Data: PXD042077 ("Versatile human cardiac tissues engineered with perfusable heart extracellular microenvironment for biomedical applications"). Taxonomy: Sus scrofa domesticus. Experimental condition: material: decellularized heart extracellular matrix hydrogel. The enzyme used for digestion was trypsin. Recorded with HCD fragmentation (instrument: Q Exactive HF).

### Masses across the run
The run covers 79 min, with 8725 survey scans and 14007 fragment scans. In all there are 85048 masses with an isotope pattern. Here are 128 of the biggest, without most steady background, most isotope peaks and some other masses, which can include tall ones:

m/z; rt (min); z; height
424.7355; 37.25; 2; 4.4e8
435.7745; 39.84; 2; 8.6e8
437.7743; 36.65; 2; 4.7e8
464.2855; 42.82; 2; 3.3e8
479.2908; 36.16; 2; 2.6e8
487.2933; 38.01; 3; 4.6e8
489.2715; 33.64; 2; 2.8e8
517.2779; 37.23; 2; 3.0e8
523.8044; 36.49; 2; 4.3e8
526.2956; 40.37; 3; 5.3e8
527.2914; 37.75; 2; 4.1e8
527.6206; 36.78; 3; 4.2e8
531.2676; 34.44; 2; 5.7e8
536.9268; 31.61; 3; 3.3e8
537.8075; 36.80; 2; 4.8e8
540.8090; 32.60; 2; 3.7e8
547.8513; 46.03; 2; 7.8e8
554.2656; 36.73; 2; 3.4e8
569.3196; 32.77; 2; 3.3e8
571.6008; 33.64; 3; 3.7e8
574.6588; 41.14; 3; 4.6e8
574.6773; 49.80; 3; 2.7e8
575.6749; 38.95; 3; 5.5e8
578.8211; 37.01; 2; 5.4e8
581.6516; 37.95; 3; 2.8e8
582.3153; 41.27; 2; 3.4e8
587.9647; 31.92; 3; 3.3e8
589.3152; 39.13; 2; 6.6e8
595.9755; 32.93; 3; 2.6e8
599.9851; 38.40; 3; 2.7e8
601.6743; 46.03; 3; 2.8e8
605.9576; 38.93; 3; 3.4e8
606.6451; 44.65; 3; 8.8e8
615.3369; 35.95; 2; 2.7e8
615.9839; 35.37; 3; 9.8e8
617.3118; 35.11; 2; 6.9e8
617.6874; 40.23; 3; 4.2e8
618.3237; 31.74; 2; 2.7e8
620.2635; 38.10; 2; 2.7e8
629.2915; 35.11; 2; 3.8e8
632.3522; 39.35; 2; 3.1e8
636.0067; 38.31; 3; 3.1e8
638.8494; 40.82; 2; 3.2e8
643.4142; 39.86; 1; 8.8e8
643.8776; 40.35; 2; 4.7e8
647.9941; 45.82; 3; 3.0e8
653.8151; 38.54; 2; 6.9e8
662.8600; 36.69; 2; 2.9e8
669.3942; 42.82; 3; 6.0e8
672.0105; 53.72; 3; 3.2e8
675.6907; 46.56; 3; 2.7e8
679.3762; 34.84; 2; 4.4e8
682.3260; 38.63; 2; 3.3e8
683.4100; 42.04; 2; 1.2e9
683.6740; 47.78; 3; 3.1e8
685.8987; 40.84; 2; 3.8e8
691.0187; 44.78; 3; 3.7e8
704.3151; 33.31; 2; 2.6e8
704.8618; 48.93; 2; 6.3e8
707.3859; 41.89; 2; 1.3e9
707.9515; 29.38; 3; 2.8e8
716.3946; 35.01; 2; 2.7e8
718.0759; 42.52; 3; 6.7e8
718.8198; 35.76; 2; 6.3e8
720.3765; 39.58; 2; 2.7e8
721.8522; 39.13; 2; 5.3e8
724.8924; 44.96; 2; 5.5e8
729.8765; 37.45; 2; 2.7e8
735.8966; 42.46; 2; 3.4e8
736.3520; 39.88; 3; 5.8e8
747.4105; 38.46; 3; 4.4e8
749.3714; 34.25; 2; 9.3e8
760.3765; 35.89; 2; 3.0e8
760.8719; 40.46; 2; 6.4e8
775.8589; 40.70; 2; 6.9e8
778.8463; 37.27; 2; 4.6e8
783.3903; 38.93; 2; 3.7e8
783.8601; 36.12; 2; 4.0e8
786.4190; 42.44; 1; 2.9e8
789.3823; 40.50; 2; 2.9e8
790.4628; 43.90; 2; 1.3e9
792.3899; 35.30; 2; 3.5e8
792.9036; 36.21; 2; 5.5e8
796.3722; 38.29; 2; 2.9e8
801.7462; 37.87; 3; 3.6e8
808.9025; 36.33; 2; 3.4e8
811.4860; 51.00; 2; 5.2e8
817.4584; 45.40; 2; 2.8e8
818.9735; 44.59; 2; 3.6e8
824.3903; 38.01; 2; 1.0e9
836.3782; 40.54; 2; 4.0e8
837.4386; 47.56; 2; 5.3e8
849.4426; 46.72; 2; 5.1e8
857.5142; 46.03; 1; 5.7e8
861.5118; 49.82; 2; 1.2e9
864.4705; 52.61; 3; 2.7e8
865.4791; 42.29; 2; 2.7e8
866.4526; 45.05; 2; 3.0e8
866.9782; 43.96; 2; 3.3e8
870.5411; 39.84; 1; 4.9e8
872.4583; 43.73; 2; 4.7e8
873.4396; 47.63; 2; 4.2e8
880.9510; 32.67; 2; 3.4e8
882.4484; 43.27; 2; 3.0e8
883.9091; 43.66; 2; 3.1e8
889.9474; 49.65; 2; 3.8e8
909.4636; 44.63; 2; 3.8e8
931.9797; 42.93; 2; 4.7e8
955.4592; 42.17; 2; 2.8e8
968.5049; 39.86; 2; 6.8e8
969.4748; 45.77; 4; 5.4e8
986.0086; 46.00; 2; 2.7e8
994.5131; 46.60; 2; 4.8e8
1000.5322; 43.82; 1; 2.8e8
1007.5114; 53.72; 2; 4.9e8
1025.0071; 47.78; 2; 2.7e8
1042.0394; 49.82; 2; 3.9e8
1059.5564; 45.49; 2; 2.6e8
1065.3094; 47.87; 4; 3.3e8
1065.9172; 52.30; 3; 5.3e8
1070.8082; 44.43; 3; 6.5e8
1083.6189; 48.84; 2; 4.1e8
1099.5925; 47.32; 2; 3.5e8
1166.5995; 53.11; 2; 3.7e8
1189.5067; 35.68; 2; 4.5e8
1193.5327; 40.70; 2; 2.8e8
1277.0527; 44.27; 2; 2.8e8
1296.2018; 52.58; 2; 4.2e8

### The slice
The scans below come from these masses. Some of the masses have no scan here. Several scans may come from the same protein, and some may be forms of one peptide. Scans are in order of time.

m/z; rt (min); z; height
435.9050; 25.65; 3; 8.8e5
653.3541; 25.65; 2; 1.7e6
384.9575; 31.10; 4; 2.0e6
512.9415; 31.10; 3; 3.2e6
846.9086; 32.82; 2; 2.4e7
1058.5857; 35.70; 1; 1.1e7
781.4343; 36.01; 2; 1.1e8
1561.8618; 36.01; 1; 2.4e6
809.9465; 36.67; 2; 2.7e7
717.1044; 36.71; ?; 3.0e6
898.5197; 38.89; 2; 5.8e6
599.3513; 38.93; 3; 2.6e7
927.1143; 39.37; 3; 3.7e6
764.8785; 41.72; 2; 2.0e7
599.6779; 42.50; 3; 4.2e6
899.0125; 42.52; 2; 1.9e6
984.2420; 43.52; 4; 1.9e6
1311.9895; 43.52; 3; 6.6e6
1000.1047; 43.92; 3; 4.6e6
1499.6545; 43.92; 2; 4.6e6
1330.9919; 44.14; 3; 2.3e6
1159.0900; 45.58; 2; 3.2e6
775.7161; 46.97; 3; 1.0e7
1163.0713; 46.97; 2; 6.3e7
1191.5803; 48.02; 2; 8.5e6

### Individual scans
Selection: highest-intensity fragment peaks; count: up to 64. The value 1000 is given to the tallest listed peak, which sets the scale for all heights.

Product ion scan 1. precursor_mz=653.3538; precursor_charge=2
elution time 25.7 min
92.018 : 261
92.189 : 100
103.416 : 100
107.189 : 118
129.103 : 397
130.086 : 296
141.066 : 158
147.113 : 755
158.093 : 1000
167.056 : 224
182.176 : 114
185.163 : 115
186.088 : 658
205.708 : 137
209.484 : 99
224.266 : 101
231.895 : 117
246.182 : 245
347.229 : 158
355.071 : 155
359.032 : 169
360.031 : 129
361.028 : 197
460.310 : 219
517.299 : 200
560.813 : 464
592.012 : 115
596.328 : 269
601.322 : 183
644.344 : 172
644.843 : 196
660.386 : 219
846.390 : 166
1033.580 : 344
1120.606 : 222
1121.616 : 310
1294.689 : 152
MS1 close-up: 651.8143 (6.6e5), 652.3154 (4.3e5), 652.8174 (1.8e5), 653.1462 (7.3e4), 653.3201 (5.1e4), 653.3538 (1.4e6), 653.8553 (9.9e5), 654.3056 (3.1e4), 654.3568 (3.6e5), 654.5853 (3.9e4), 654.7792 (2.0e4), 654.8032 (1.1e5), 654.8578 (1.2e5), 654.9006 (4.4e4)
Peak assignments:
147.113: y1 +K
246.182: y2 +V
347.229: y3 +T
460.310: y4 +I
660.386: y6 +AE
1033.580: y10
517.299: y10^2
1120.606: y11 +S
560.813: y11^2
596.328: y12^2 +A
186.088: b2 +NA
846.390: b9
129.103: y1-18
130.086: y1-17
158.093: a2
644.344: p-18^2
644.843: p-17^2
1121.616: y11 iso1
Rank 1: NASGSTKAEITVK
ID confidence: 0.99
Other contenders: nothing close

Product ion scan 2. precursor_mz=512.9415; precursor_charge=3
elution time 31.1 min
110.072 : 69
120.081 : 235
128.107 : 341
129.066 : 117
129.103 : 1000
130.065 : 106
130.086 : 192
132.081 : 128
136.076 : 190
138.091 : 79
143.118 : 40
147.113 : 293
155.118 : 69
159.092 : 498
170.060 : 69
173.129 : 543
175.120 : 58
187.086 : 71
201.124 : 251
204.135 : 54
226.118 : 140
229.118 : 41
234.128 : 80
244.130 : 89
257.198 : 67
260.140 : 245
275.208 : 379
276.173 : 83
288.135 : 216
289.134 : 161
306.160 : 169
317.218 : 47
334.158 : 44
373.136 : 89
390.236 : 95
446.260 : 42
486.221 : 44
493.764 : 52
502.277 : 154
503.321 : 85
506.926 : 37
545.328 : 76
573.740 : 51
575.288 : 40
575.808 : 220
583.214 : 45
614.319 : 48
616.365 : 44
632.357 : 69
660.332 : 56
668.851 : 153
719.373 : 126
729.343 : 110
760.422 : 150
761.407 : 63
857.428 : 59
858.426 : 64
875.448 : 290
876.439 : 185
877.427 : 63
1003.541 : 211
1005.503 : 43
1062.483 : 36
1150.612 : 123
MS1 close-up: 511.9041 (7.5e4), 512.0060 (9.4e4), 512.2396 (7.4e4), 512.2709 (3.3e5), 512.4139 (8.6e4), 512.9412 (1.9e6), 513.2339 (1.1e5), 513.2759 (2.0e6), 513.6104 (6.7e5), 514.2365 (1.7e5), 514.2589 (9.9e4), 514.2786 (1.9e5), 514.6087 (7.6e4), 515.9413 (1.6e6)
Peak assignments:
147.113: y1 +K
275.208: y2 +K
390.236: y3 +D
503.321: y4 +I
632.357: y5 +E
760.422: y7 +GA
875.448: y8 +D
1003.541: y9 +K
502.277: y9^2
1150.612: y10 +F
575.808: y10^2
668.851: y11^2 +W
719.373: y12^2 +T
201.124: b2 +VT
129.103: y1-18
130.086: y1-17
257.198: y2-18
858.426: y8-17
493.764: y9-17^2
660.332: y11-17^2
173.129: a2
129.066: GA internal
229.118: ID internal
244.130: KD internal
260.140: TW-28 internal
276.173: FK internal
288.135: TW internal
306.160: WF-28 internal
334.158: WF internal
373.136: DGAE internal
120.081: immonium F
159.092: immonium W
Rank 1: VTWFKDGAEIDKK
ID confidence: 0.99
Other contenders: nothing close

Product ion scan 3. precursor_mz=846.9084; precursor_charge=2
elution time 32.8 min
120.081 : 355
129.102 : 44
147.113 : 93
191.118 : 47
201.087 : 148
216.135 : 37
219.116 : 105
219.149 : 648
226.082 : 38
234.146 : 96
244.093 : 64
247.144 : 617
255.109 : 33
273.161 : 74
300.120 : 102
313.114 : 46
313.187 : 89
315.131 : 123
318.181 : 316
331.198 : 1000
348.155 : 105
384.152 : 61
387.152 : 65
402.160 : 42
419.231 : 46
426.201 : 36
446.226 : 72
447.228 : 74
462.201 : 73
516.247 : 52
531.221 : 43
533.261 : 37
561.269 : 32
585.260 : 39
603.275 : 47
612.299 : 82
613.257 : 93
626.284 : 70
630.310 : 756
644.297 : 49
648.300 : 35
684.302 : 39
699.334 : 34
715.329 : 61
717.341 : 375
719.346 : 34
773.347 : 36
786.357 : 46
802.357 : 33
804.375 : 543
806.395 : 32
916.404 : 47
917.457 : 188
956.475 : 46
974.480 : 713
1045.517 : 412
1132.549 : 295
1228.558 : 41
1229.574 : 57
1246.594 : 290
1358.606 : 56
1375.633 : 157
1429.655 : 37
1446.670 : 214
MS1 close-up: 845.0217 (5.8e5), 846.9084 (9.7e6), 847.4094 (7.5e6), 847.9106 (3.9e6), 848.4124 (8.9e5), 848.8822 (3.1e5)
Peak assignments:
147.113: y1 +K
234.146: y2 +S
331.198: y3 +P
446.226: y4 +D
533.261: y5 +S
630.310: y6 +P
717.341: y7 +S
804.375: y8 +S
917.457: y9 +L
974.480: y10 +G
1045.517: y11 +A
1132.549: y12 +S
1246.594: y13 +N
1375.633: y14 +E
1446.670: y15 +A
247.144: b2 +VF
318.181: b3 +A
447.228: b4 +E
561.269: b5 +N
648.300: b6 +S
129.102: y1-18
216.135: y2-18
313.187: y3-18
612.299: y6-18
699.334: y7-18
786.357: y8-18
956.475: y10-18
1358.606: y14-17
1429.655: y15-17
715.329: y15-17^2
1229.574: b13-18
219.149: a2
419.231: a4
201.087: AE internal
226.082: EN-18 internal
244.093: EN internal
300.120: PSD internal
315.131: AEN internal
348.155: FAE internal
387.152: SPSD internal
402.160: AENS internal
462.201: FAEN internal
120.081: immonium F
Rank 1: VFAENSAGLSSPSDPSK
ID confidence: 0.99
Other contenders: nothing close

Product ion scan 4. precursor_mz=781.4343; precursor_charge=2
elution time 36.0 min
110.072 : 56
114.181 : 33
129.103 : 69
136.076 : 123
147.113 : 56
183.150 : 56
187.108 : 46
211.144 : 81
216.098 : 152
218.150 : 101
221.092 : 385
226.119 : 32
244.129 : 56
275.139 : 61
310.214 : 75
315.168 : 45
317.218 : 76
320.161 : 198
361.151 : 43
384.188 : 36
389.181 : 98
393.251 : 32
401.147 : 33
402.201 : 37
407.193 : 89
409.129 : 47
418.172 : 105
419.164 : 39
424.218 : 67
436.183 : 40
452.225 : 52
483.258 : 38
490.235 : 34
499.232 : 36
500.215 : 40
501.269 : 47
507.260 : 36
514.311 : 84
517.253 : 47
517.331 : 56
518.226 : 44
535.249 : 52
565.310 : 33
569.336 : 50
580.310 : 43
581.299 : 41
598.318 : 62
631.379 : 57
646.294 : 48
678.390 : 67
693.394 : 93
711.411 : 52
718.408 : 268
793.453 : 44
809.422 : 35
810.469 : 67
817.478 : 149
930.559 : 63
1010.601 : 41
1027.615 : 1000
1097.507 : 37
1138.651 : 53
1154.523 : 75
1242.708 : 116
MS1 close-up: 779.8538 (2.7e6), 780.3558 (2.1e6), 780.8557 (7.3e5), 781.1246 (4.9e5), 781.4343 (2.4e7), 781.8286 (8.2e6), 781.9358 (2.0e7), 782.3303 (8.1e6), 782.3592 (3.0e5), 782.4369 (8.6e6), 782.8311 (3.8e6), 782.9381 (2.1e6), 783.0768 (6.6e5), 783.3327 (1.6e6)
Peak assignments:
147.113: y1 +K
218.150: y2 +A
317.218: y3 +V
517.331: y5 +SI
631.379: y6 +N
718.408: y7 +S
817.478: y8 +V
930.559: y9 +L
1027.615: y10 +P
514.311: y10^2
1242.708: y12 +SQ
221.092: b2 +YG
320.161: b3 +V
407.193: b4 +S
535.249: b5 +Q
129.103: y1-18
1138.651: y11-17
569.336: y11-18^2
389.181: b4-18
518.226: b5-17
507.260: a5
183.150: PL-28 internal
187.108: VS internal
211.144: PL internal
216.098: SQ internal
226.119: QP internal
244.129: GVS internal
310.214: PLV internal
315.168: VSQ internal
402.201: SNSI internal
598.318: PLVSNS internal
136.076: immonium Y
Rank 1: YGVSQPLVSNSIVAK
ID confidence: 0.99
Other contenders: nothing close

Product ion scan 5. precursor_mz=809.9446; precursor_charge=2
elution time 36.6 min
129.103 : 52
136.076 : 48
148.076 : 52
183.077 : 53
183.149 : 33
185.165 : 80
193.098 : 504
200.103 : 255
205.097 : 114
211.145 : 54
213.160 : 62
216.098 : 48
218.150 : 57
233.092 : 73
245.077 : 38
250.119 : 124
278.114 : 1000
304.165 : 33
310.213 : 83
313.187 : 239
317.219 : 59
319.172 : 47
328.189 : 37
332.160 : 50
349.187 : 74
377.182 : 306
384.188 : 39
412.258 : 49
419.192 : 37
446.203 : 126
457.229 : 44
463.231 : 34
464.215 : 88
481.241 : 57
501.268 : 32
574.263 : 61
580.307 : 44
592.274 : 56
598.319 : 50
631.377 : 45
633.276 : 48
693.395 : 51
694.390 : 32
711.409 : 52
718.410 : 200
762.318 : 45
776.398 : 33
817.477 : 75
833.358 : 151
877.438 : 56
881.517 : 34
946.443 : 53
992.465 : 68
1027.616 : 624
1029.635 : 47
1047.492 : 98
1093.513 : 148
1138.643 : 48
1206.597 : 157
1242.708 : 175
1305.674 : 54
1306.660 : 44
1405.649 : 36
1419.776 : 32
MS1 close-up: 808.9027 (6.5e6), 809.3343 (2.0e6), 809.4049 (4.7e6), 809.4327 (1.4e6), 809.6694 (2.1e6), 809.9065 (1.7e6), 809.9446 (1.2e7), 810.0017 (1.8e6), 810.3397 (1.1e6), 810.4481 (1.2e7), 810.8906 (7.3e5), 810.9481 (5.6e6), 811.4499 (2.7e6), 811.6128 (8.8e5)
Compared with scan 4, the neutral mass is about 57.02 Da heavier. Shared peaks include scan 4's y2, y3, y6, y7, y8, y10 and y12. Moved by the same mass: scan 4's b2 to 278.114, b3 to 377.182, b4 to 464.215, b5 to 592.274.
Peak assignments:
218.150: y2 +AK
317.219: y3 +V
631.377: y6 +NSI
718.410: y7 +S
817.477: y8 +V
1027.616: y10 +PL
1242.708: y12 +SQ
278.114: b2 +[Carbamidomethyl]-YG
377.182: b3 +V
464.215: b4 +S
592.274: b5 +Q
129.103: y1-18
1138.643: y11-17
446.203: b4-18
574.263: b5-18
193.098: a1
250.119: a2
349.187: a3
183.149: PL-28 internal
185.165: LV-28 internal
211.145: PL internal
213.160: LV internal
216.098: SQ internal
310.213: PLV internal
598.319: PLVSNS internal
136.076: immonium Y
Rank 1: [Carbamidomethyl]-YGVSQPLVSNSIVAK
ID confidence: 0.70
Other contenders: nothing close

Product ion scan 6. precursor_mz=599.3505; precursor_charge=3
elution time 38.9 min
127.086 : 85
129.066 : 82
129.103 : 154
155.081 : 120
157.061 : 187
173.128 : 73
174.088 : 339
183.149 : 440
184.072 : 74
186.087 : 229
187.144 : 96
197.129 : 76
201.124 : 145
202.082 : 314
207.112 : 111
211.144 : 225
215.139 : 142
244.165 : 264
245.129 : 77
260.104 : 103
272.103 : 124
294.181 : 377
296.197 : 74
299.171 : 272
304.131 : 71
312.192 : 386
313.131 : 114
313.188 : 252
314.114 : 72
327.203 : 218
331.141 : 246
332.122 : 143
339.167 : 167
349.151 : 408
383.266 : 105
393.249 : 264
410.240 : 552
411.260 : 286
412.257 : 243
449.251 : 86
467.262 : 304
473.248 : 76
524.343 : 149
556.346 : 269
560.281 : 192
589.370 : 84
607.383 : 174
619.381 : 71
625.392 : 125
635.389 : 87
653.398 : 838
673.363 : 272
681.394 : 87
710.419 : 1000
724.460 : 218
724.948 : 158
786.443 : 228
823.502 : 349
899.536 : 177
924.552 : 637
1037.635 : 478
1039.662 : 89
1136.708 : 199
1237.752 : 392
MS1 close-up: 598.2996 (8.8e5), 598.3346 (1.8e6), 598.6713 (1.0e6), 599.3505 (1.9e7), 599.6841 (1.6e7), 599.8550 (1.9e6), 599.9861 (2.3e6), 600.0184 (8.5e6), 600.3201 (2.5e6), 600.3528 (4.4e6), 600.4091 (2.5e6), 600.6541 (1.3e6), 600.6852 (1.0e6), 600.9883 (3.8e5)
Peak assignments:
244.165: y2 +PK
556.346: y5 +PSK
653.398: y6 +P
327.203: y6^2
710.419: y7 +G
823.502: y8 +L
412.257: y8^2
924.552: y9 +T
1037.635: y10 +I
1136.708: y11 +V
1237.752: y12 +T
619.381: y12^2
202.082: b2 +NS
349.151: b3 +F
129.103: y1-18
635.389: y6-18
184.072: b2-18
331.141: b3-18
332.122: b3-17
174.088: a2
127.086: GP-28 internal
155.081: GP internal
173.128: TV-28 internal
183.149: PI-28 internal
187.144: IT-28 internal
197.129: IT-18 internal
201.124: TV internal
211.144: PI internal
215.139: IT internal
245.129: FP internal
294.181: PIT-18 internal
312.192: PIT internal
313.188: PSK internal
339.167: GPPS internal
410.240: PPSK internal
411.260: PITV internal
524.343: PITVI internal
625.392: PITVIT internal
Rank 1: NSFPITVITLGPPSKPK
ID confidence: 0.99
Other contenders: nothing close

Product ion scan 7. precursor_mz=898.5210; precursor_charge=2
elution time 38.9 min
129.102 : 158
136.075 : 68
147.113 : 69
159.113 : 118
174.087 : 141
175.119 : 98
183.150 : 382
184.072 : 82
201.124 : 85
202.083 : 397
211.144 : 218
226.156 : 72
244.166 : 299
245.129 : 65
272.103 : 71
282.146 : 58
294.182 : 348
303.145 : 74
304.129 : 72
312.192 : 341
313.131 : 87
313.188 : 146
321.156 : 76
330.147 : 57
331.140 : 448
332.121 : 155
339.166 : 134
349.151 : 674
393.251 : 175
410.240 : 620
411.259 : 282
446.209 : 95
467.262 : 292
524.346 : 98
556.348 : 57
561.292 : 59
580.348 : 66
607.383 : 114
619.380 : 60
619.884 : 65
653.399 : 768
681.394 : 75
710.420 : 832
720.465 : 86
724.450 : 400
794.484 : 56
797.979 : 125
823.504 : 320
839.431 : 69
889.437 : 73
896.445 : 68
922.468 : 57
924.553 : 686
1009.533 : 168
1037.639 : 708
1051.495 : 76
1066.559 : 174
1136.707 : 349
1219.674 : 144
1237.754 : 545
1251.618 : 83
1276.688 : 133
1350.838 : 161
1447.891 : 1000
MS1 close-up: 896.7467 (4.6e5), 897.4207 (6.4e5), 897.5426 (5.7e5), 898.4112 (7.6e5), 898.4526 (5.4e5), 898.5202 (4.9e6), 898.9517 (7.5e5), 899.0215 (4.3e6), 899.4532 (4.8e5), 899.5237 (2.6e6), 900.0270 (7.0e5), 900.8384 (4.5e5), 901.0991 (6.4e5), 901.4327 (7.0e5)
Same neutral mass as scan 6, in a different charge state and at about the same time. Recurring here: scan 6's y6, y7, y8, y9, y10, y11, y12 and y12^2.
Peak assignments:
147.113: y1 +K
244.166: y2 +P
556.348: y5 +PSK
653.399: y6 +P
710.420: y7 +G
823.504: y8 +L
924.553: y9 +T
1037.639: y10 +I
1136.707: y11 +V
1237.754: y12 +T
619.380: y12^2
1350.838: y13 +I
1447.891: y14 +P
724.450: y14^2
797.979: y15^2 +F
202.083: b2 +NS
349.151: b3 +F
446.209: b4 +P
129.102: y1-18
226.156: y2-18
184.072: b2-18
331.140: b3-18
332.121: b3-17
174.087: a2
321.156: a3
183.150: PI-28 internal
201.124: TV internal
211.144: PI internal
245.129: FP internal
282.146: PPS internal
294.182: PIT-18 internal
312.192: PIT internal
313.188: PSK internal
339.166: GPPS internal
410.240: PPSK internal
411.259: PITV internal
524.346: PITVI internal
619.884: y12^2 iso1
Rank 1: NSFPITVITLGPPSKPK
ID confidence: 0.99
Other contenders: nothing close

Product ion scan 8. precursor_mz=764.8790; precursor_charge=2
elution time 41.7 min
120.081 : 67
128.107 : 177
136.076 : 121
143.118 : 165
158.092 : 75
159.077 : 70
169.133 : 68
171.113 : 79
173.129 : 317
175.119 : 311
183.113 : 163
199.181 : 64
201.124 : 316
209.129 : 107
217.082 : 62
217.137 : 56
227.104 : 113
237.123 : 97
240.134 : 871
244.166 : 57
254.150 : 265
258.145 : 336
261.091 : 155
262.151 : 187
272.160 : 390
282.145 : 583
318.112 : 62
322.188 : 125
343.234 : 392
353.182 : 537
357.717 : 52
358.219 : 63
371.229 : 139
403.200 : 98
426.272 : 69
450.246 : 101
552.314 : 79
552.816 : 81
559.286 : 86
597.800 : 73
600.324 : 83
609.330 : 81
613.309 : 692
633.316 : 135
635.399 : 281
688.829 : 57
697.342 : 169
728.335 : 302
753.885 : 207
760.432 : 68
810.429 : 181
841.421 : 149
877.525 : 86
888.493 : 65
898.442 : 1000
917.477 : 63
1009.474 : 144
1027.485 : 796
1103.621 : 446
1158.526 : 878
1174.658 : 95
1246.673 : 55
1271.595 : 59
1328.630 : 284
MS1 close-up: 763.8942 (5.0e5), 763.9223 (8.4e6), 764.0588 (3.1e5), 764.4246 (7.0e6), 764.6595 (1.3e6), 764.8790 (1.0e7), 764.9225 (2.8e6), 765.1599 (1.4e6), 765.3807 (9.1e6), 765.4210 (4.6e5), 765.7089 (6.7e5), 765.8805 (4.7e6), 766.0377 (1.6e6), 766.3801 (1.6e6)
Peak assignments:
175.119: y1 +R
322.188: y2 +F
450.246: y3 +Q
613.309: y4 +Y
728.335: y5 +D
841.421: y6 +L
898.442: y7 +G
1027.485: y8 +E
1158.526: y9 +M
1328.630: y11 +GL
201.124: b2 +VT
258.145: b3 +G
371.229: b4 +L
158.092: y1-17
1009.474: y8-18
183.113: b2-18
240.134: b3-18
173.129: a2
343.234: a4
143.118: GL-28 internal
159.077: TG internal
171.113: GL internal
254.150: TGL-18 internal
261.091: ME internal
272.160: TGL internal
318.112: MEG internal
403.200: TGLM internal
120.081: immonium F
136.076: immonium Y
Rank 1: VTGLMEGLDYQFR
ID confidence: 0.99
Other contenders: nothing close

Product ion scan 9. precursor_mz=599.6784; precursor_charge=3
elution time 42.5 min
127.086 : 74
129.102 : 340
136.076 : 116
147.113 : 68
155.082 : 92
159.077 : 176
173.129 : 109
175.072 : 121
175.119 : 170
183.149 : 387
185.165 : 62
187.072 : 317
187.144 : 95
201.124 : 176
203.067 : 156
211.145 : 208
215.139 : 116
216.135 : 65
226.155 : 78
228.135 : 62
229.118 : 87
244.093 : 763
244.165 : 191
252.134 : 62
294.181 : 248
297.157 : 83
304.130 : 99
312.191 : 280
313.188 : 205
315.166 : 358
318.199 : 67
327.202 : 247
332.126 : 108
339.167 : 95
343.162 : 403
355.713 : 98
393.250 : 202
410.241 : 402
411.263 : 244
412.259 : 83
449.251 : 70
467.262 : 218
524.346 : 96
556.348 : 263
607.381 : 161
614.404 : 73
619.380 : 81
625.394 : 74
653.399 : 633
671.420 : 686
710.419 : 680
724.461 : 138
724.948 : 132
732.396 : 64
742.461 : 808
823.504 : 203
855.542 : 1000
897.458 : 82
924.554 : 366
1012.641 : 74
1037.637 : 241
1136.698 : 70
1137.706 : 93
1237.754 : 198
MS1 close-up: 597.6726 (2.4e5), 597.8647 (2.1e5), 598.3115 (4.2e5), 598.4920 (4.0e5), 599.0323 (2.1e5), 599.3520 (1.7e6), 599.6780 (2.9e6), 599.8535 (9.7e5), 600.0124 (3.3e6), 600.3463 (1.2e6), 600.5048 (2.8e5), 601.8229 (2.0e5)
Relative to scan 6, the neutral mass is about 0.98 Da heavier. Shared peaks include that scan's y7, y8, y8^2, y9, y10, y11, y12 and y12^2. Moved by the same mass: that scan's b2 to 203.067.
Peak assignments:
147.113: y1 +K
244.165: y2 +P
556.348: y5 +PSK
653.399: y6 +P
327.202: y6^2
710.419: y7 +G
355.713: y7^2
823.504: y8 +L
412.259: y8^2
924.554: y9 +T
1037.637: y10 +I
1136.698: y11 +V
1237.754: y12 +T
619.380: y12^2
203.067: b2 +N[Deamidated]S
129.102: y1-18
226.155: y2-18
318.199: y6-18^2
332.126: b3-18
175.072: a2
252.134: GPP internal
294.181: PIT-18 internal
312.191: PIT internal
313.188: PSK internal
339.167: GPPS internal
410.241: PPSK internal
411.263: PITV internal
524.346: PITVI internal
625.394: PITVIT internal
1137.706: y11 iso1
Rank 1: N[Deamidated]SFPITVITLGPPSKPK
ID confidence: 0.95
Other contenders: nothing close

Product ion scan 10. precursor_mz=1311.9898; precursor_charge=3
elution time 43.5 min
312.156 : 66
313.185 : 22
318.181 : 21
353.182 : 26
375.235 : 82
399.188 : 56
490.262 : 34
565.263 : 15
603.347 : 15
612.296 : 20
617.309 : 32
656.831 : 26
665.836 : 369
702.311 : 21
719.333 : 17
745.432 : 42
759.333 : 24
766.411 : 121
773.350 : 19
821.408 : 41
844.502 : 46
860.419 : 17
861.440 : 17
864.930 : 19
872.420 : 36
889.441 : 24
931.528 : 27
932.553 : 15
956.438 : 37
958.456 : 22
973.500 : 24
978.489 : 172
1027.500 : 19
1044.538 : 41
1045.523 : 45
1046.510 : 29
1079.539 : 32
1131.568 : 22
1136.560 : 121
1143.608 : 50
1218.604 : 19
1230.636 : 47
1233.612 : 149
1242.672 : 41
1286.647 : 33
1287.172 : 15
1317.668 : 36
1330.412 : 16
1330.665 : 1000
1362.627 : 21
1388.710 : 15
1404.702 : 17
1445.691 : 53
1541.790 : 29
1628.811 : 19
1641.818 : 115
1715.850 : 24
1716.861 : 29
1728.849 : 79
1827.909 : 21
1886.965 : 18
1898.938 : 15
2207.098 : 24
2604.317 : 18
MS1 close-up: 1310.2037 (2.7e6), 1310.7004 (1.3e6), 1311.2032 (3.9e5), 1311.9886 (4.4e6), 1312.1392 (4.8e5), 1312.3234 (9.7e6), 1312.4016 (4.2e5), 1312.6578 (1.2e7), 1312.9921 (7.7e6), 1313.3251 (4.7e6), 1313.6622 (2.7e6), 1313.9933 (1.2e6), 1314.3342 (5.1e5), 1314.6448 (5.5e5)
Peak assignments:
375.235: y3 +VTR
490.262: y4 +D
603.347: y5 +I
766.411: y6 +Y
978.489: y8 +PD
1079.539: y9 +T
1136.560: y10 +G
1233.612: y11 +P
617.309: y11^2
1330.665: y12 +P
665.836: y12^2
1445.691: y13 +D
1641.818: y15 +PV
821.408: y15^2
1728.849: y16 +S
864.930: y16^2
1827.909: y17 +V
1898.938: y18 +A
318.181: b3 +VFA
719.333: b7
889.441: b9 +GL
1362.627: b14
656.831: y12-18^2
702.311: b7-17
759.333: b8-17
872.420: b9-17
958.456: b10-18
312.156: PVD internal
313.185: PSK internal
353.182: PPGT internal
399.188: SPVD internal
565.263: PPGTPD internal
612.296: PSDPSK internal
Rank 1: VFAENSAGLSSPSDPSKFTLAVSPVDPPGTPDYIDVTR
ID confidence: 0.90
Other contenders: nothing close

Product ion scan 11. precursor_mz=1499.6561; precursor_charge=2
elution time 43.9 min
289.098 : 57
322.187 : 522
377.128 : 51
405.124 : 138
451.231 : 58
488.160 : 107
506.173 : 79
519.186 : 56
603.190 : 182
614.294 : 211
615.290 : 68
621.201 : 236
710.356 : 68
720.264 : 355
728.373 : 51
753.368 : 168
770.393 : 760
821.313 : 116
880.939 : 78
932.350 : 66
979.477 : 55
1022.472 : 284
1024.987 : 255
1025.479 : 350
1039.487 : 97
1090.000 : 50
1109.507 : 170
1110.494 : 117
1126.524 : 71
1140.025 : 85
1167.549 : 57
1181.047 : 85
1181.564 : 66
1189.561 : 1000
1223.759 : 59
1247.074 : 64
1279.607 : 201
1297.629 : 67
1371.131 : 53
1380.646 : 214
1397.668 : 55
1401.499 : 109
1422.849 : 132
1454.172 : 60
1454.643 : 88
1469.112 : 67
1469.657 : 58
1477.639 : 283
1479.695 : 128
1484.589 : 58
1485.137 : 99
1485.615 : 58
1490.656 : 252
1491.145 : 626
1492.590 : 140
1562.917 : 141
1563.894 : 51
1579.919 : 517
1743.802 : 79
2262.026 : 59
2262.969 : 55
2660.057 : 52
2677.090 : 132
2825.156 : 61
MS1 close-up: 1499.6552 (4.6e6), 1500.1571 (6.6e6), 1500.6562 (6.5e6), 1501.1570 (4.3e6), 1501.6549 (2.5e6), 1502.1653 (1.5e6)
Peak assignments:
322.187: y2 +FR
451.231: y3 +E
614.294: y4 +Y
770.393: y5 +R
1039.487: y8 +PGD
1126.524: y9 +S
1397.668: y12 +TGL
880.939: y15^2 +YTV
1024.987: y17^2 +C[Carbamidomethyl]Q
1140.025: y19^2 +TE
1189.561: y20^2 +V
1247.074: y21^2 +D
1371.131: y23^2 +FT
405.124: b3 +C[Carbamidomethyl]N[Ammonia-loss]F
506.173: b4 +T
621.201: b5 +D
720.264: b6 +V
821.313: b7 +T
1401.499: b11
2677.090: b23
753.368: y5-17
1022.472: y8-17
1109.507: y9-17
1279.607: y11-17
1380.646: y12-17
2262.026: y19-17
1181.047: y20-17^2
488.160: b4-18
603.190: b5-18
932.350: b8-18
2660.057: b23-17
377.128: a3
1490.656: p-18^2
1491.145: p-17^2
289.098: C[Carbamidomethyl]Q internal
519.186: TEC[Carbamidomethyl]Q internal
Rank 1: C[Carbamidomethyl]N[Ammonia-loss]FTDVTEC[Carbamidomethyl]QYTVTGLSPGDRYEFR
ID confidence: 0.90
Other contenders: nothing close

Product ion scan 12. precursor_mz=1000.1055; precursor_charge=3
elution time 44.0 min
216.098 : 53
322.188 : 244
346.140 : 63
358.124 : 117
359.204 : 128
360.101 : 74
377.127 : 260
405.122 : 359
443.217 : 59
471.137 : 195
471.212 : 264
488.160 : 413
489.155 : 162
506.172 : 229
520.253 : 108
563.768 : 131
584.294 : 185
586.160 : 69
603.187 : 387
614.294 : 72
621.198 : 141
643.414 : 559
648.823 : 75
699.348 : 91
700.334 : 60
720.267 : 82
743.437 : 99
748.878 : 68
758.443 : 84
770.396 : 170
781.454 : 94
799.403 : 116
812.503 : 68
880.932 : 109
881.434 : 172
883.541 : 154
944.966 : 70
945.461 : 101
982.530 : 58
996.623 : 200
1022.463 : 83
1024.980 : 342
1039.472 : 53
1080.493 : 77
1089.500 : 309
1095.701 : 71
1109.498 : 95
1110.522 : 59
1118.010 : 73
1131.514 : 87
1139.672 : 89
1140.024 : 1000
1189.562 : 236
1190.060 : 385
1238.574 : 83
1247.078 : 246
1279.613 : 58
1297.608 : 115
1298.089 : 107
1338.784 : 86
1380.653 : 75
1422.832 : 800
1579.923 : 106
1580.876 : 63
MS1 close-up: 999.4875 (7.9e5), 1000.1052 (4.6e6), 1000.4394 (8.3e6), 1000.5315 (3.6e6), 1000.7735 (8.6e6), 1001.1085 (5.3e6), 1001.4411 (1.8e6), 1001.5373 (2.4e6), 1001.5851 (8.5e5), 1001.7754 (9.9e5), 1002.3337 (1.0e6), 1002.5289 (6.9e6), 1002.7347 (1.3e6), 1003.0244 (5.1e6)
The same neutral mass as scan 11, in a different charge state and at about the same time. Recurring here: scan 11's y2, y4, y5, y15^2, y17^2, y19^2, y20^2 and y21^2.
Peak assignments:
322.188: y2 +FR
614.294: y4 +YE
770.396: y5 +R
443.217: y6^2 +D
520.253: y8^2 +PG
563.768: y9^2 +S
648.823: y11^2 +GL
699.348: y12^2 +T
748.878: y13^2 +V
799.403: y14^2 +T
880.932: y15^2 +Y
944.966: y16^2 +Q
1024.980: y17^2 +C[Carbamidomethyl]
1089.500: y18^2 +E
1140.024: y19^2 +T
1189.562: y20^2 +V
1247.078: y21^2 +D
1297.608: y22^2 +T
405.122: b3 +C[Carbamidomethyl]N[Ammonia-loss]F
506.172: b4 +T
621.198: b5 +D
720.267: b6 +V
1022.463: y8-17
1109.498: y9-17
1279.613: y11-17
1380.653: y12-17
1080.493: y18-18^2
1131.514: y19-17^2
488.160: b4-18
603.187: b5-18
377.127: a3
346.140: N[Ammonia-loss]FT internal
881.434: y15^2 iso1
945.461: y16^2 iso1
1190.060: y20^2 iso1
Rank 1: C[Carbamidomethyl]N[Ammonia-loss]FTDVTEC[Carbamidomethyl]QYTVTGLSPGDRYEFR
ID confidence: 0.75
Other contenders: nothing close

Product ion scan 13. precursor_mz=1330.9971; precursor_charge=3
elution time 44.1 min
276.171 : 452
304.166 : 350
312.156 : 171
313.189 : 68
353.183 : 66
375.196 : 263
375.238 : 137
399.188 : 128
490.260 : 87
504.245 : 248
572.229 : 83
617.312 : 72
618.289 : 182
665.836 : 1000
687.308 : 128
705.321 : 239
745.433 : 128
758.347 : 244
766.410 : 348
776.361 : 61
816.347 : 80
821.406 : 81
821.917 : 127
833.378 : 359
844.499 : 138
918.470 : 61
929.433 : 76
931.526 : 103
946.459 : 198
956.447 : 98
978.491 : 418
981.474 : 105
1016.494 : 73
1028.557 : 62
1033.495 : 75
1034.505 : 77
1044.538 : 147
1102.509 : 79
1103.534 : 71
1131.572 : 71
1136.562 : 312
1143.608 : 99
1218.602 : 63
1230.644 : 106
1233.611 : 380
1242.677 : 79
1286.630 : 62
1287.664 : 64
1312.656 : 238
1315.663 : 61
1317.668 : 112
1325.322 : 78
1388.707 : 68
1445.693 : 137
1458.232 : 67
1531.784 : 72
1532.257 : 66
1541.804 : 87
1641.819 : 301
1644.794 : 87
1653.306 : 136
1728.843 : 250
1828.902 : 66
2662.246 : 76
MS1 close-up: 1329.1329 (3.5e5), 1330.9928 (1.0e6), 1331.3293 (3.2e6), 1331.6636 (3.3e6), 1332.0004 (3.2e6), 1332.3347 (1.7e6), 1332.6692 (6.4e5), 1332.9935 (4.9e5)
Compared with scan 10, the neutral mass is about 57.02 Da heavier. Shared peaks include that scan's y10, y11, y11^2, y12^2, y13, y15, y15^2 and y16. Shifted by that mass: scan 10's b7 to 776.361, b9 to 946.459.
Peak assignments:
375.238: y3 +VTR
490.260: y4 +D
766.410: y6 +YI
978.491: y8 +PD
1136.562: y10 +GT
1233.611: y11 +P
617.312: y11^2
665.836: y12^2 +P
1445.693: y13 +D
1641.819: y15 +PV
821.406: y15^2
1728.843: y16 +S
304.166: b2 +[Carbamidomethyl]-VF
504.245: b4 +AE
618.289: b5 +N
705.321: b6 +S
776.361: b7 +A
833.378: b8 +G
946.459: b9 +L
1033.495: b10 +S
1312.656: y12-18
687.308: b6-18
758.347: b7-18
816.347: b8-17
929.433: b9-17
1102.509: b11-18
981.474: b19-18^2
918.470: a9
1325.322: p-17^3
276.171: KF internal
312.156: PVD internal
313.189: PSK internal
353.183: PPGT internal
399.188: SPVD internal
1034.505: b10 iso1
Rank 1: [Carbamidomethyl]-VFAENSAGLSSPSDPSKFTLAVSPVDPPGTPDYIDVTR
ID confidence: 0.75
Other contenders: nothing close

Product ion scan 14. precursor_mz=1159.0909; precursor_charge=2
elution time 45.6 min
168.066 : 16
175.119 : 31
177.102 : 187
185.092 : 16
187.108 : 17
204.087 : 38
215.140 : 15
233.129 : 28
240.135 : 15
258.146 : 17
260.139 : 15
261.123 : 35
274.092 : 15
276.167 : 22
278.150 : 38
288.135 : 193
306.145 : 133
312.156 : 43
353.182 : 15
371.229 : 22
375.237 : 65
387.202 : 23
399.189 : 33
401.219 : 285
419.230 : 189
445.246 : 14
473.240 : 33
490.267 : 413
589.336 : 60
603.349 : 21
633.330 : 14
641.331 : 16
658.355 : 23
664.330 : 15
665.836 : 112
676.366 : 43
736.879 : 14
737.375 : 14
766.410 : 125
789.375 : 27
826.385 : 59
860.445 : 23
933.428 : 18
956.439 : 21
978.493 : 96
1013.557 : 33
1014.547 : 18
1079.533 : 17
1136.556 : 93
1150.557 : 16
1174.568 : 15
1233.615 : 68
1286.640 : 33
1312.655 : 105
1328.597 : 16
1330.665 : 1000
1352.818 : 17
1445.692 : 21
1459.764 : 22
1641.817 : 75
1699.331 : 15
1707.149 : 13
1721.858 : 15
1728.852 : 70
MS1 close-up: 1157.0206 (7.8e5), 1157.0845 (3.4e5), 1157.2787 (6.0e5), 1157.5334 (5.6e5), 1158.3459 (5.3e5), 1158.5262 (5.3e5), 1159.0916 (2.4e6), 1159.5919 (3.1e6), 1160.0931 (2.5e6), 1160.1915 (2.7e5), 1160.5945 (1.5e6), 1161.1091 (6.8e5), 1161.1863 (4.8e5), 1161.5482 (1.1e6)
Against scan 10, the neutral mass is about 1616.78 Da lighter. Recurring here: scan 10's y9, y10, y11, y12, y12^2, y13, y15 and y16.
Peak assignments:
175.119: y1 +R
276.167: y2 +T
375.237: y3 +V
603.349: y5 +ID
766.410: y6 +Y
978.493: y8 +PD
1079.533: y9 +T
1136.556: y10 +G
1233.615: y11 +P
1330.665: y12 +P
665.836: y12^2
1445.692: y13 +D
1641.817: y15 +PV
1728.852: y16 +S
306.145: b2 +[Carbamidomethyl]-FT
419.230: b3 +L
490.267: b4 +A
589.336: b5 +V
676.366: b6 +S
473.240: y4-17
1312.655: y12-18
288.135: b2-18
401.219: b3-18
658.355: b6-18
177.102: a1
278.150: a2
185.092: SP internal
187.108: VS internal
215.140: TL internal
240.135: AVS-18 internal
258.146: AVS internal
312.156: PVD internal
353.182: PPGT internal
371.229: LAVS internal
399.189: SPVD internal
Rank 1: [Carbamidomethyl]-FTLAVSPVDPPGTPDYIDVTR
ID confidence: 0.70
Other contenders: nothing close

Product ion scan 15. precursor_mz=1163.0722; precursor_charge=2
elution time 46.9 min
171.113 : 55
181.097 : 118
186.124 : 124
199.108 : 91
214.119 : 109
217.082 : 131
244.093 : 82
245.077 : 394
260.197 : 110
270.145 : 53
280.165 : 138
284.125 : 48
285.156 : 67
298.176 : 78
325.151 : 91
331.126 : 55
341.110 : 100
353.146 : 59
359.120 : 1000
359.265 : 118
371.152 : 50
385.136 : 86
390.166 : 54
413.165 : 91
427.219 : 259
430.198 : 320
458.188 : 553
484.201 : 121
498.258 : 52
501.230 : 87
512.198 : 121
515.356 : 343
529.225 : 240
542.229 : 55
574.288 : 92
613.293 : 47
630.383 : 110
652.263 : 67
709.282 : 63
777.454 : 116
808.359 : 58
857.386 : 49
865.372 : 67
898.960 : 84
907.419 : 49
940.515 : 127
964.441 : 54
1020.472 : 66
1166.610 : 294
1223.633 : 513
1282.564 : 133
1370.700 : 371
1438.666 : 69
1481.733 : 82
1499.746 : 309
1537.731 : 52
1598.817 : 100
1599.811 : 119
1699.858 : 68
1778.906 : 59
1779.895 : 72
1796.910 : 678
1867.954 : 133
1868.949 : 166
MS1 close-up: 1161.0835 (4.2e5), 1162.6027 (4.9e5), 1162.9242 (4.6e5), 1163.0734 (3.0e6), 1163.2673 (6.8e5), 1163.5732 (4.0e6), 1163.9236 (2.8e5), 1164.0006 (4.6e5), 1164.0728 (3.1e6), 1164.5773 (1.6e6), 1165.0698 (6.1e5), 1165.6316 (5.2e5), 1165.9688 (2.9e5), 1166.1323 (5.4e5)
Peak assignments:
260.197: y2 +IK
359.265: y3 +V
515.356: y5 +GV
630.383: y6 +D
777.454: y7 +F
940.515: y8 +Y
1166.610: y10 +PE
1223.633: y11 +G
1370.700: y12 +F
1499.746: y13 +E
1598.817: y14 +V
1699.858: y15 +T
1796.910: y16 +P
898.960: y16^2
1867.954: y17 +A
245.077: b2 +DE
359.120: b3 +N
458.188: b4 +V
529.225: b5 +A
1481.733: y13-18
1778.906: y16-18
1779.895: y16-17
341.110: b3-18
512.198: b5-17
217.082: a2
331.126: a3
501.230: a5
171.113: VA internal
181.097: PT-18 internal
186.124: NV-28 internal
199.108: PT internal
214.119: NV internal
244.093: EN internal
270.145: APT internal
280.165: PTV-18 internal
284.125: GPE internal
285.156: NVA internal
298.176: PTV internal
390.166: PEY internal
427.219: PTVE internal
574.288: PTVEF internal
652.263: PEYFD internal
709.282: PEYFDG internal
1599.811: y14 iso1
1868.949: y17 iso1
Rank 1: DENVAPTVEFGPEYFDGVVIK
ID confidence: 0.99
Other contenders: nothing close

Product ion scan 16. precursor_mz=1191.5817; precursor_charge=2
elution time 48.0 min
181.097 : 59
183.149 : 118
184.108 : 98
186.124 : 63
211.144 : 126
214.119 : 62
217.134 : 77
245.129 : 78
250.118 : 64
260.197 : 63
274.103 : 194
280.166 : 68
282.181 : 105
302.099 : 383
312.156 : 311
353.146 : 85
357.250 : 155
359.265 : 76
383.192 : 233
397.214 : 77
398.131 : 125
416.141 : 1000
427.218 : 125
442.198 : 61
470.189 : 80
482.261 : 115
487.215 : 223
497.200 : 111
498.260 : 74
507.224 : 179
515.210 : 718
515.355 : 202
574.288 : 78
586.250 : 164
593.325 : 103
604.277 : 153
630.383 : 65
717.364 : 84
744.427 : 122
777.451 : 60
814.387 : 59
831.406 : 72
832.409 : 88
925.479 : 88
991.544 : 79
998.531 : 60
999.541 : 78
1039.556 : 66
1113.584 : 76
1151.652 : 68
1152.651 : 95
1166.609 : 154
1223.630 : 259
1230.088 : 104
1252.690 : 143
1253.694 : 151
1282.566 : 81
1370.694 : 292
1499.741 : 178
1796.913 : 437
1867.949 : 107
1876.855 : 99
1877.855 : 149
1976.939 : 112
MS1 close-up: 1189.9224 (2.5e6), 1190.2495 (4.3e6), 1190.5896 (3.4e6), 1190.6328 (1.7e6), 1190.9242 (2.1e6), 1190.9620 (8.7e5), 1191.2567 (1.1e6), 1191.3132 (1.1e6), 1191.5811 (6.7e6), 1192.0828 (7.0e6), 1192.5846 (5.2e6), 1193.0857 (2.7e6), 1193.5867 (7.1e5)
Compared with scan 15, the neutral mass is about 57.02 Da heavier. The peaks in common include scan 15's y6, y7, y10, y11, y12, y13, y16 and y17. Moved by the same mass: scan 15's b2 to 302.099, b3 to 416.141, b4 to 515.210, b5 to 586.250.
Peak assignments:
260.197: y2 +IK
359.265: y3 +V
515.355: y5 +GV
630.383: y6 +D
777.451: y7 +F
1166.609: y10 +PEY
1223.630: y11 +G
1370.694: y12 +F
1499.741: y13 +E
1796.913: y16 +PTV
1867.949: y17 +A
302.099: b2 +[Carbamidomethyl]-DE
416.141: b3 +N
515.210: b4 +V
586.250: b5 +A
925.479: y17-18^2
398.131: b3-18
497.200: b4-18
274.103: a2
487.215: a4
186.124: NV-28 internal
214.119: NV internal
427.218: PTVE internal
574.288: PTVEF internal
Rank 1: [Carbamidomethyl]-DENVAPTVEFGPEYFDGVVIK
ID confidence: 0.75
Other contenders: nothing close

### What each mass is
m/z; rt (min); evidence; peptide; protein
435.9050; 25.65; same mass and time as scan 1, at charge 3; NASGSTKAEITVK; Titin (A0A8D0P1X1)
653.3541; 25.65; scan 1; NASGSTKAEITVK; Titin (A0A8D0P1X1)
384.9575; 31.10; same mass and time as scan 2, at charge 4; VTWFKDGAEIDKK; Titin (A0A8D0P1X1)
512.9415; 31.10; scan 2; VTWFKDGAEIDKK; Titin (A0A8D0P1X1)
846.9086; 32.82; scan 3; VFAENSAGLSSPSDPSK; Titin (A0A8D0P1X1)
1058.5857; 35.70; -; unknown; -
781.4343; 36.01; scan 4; YGVSQPLVSNSIVAK; Titin (A0A8D0P1X1)
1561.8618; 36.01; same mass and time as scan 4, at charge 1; YGVSQPLVSNSIVAK; Titin (A0A8D0P1X1)
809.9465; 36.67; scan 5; [Carbamidomethyl]-YGVSQPLVSNSIVAK (uncertain); Titin (A0A8D0P1X1), if the peptide is right
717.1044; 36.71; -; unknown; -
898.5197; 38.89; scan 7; NSFPITVITLGPPSKPK; Titin (A0A8D0P1X1)
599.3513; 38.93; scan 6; NSFPITVITLGPPSKPK; Titin (A0A8D0P1X1)
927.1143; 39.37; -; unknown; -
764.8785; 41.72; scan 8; VTGLMEGLDYQFR; Titin (A0A8D0P1X1)
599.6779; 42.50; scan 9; N[Deamidated]SFPITVITLGPPSKPK; Titin (A0A8D0P1X1)
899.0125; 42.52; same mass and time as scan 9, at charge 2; N[Deamidated]SFPITVITLGPPSKPK; Titin (A0A8D0P1X1)
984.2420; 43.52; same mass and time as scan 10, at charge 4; VFAENSAGLSSPSDPSKFTLAVSPVDPPGTPDYIDVTR; Titin (A0A8D0P1X1)
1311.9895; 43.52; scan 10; VFAENSAGLSSPSDPSKFTLAVSPVDPPGTPDYIDVTR; Titin (A0A8D0P1X1)
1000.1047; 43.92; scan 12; C[Carbamidomethyl]N[Ammonia-loss]FTDVTEC[Carbamidomethyl]QYTVTGLSPGDRYEFR (uncertain); Titin (A0A8D0P1X1), if the peptide is right
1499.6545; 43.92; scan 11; C[Carbamidomethyl]N[Ammonia-loss]FTDVTEC[Carbamidomethyl]QYTVTGLSPGDRYEFR; Titin (A0A8D0P1X1)
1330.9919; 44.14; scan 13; [Carbamidomethyl]-VFAENSAGLSSPSDPSKFTLAVSPVDPPGTPDYIDVTR (uncertain); Titin (A0A8D0P1X1), if the peptide is right
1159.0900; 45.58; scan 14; [Carbamidomethyl]-FTLAVSPVDPPGTPDYIDVTR (uncertain); Titin (A0A8D0P1X1), if the peptide is right
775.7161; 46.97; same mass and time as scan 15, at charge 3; DENVAPTVEFGPEYFDGVVIK; Titin (A0A8D0P1X1)
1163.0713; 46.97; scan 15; DENVAPTVEFGPEYFDGVVIK; Titin (A0A8D0P1X1)
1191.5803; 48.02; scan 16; [Carbamidomethyl]-DENVAPTVEFGPEYFDGVVIK (uncertain); Titin (A0A8D0P1X1), if the peptide is right

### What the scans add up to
- Scans 1, 2, 3, 4, 6, 7, 8, 9, 10, 11 and 15: 9 peptides of Titin (A0A8D0P1X1). These scans cover residues 21253-21269, 21345-21359, 21426-21476, 21511-21535, 21559-21579, 21598-21610 and 21643-21655 of its 27034 residues. Scans 5, 12, 13, 14 and 16 may belong here too.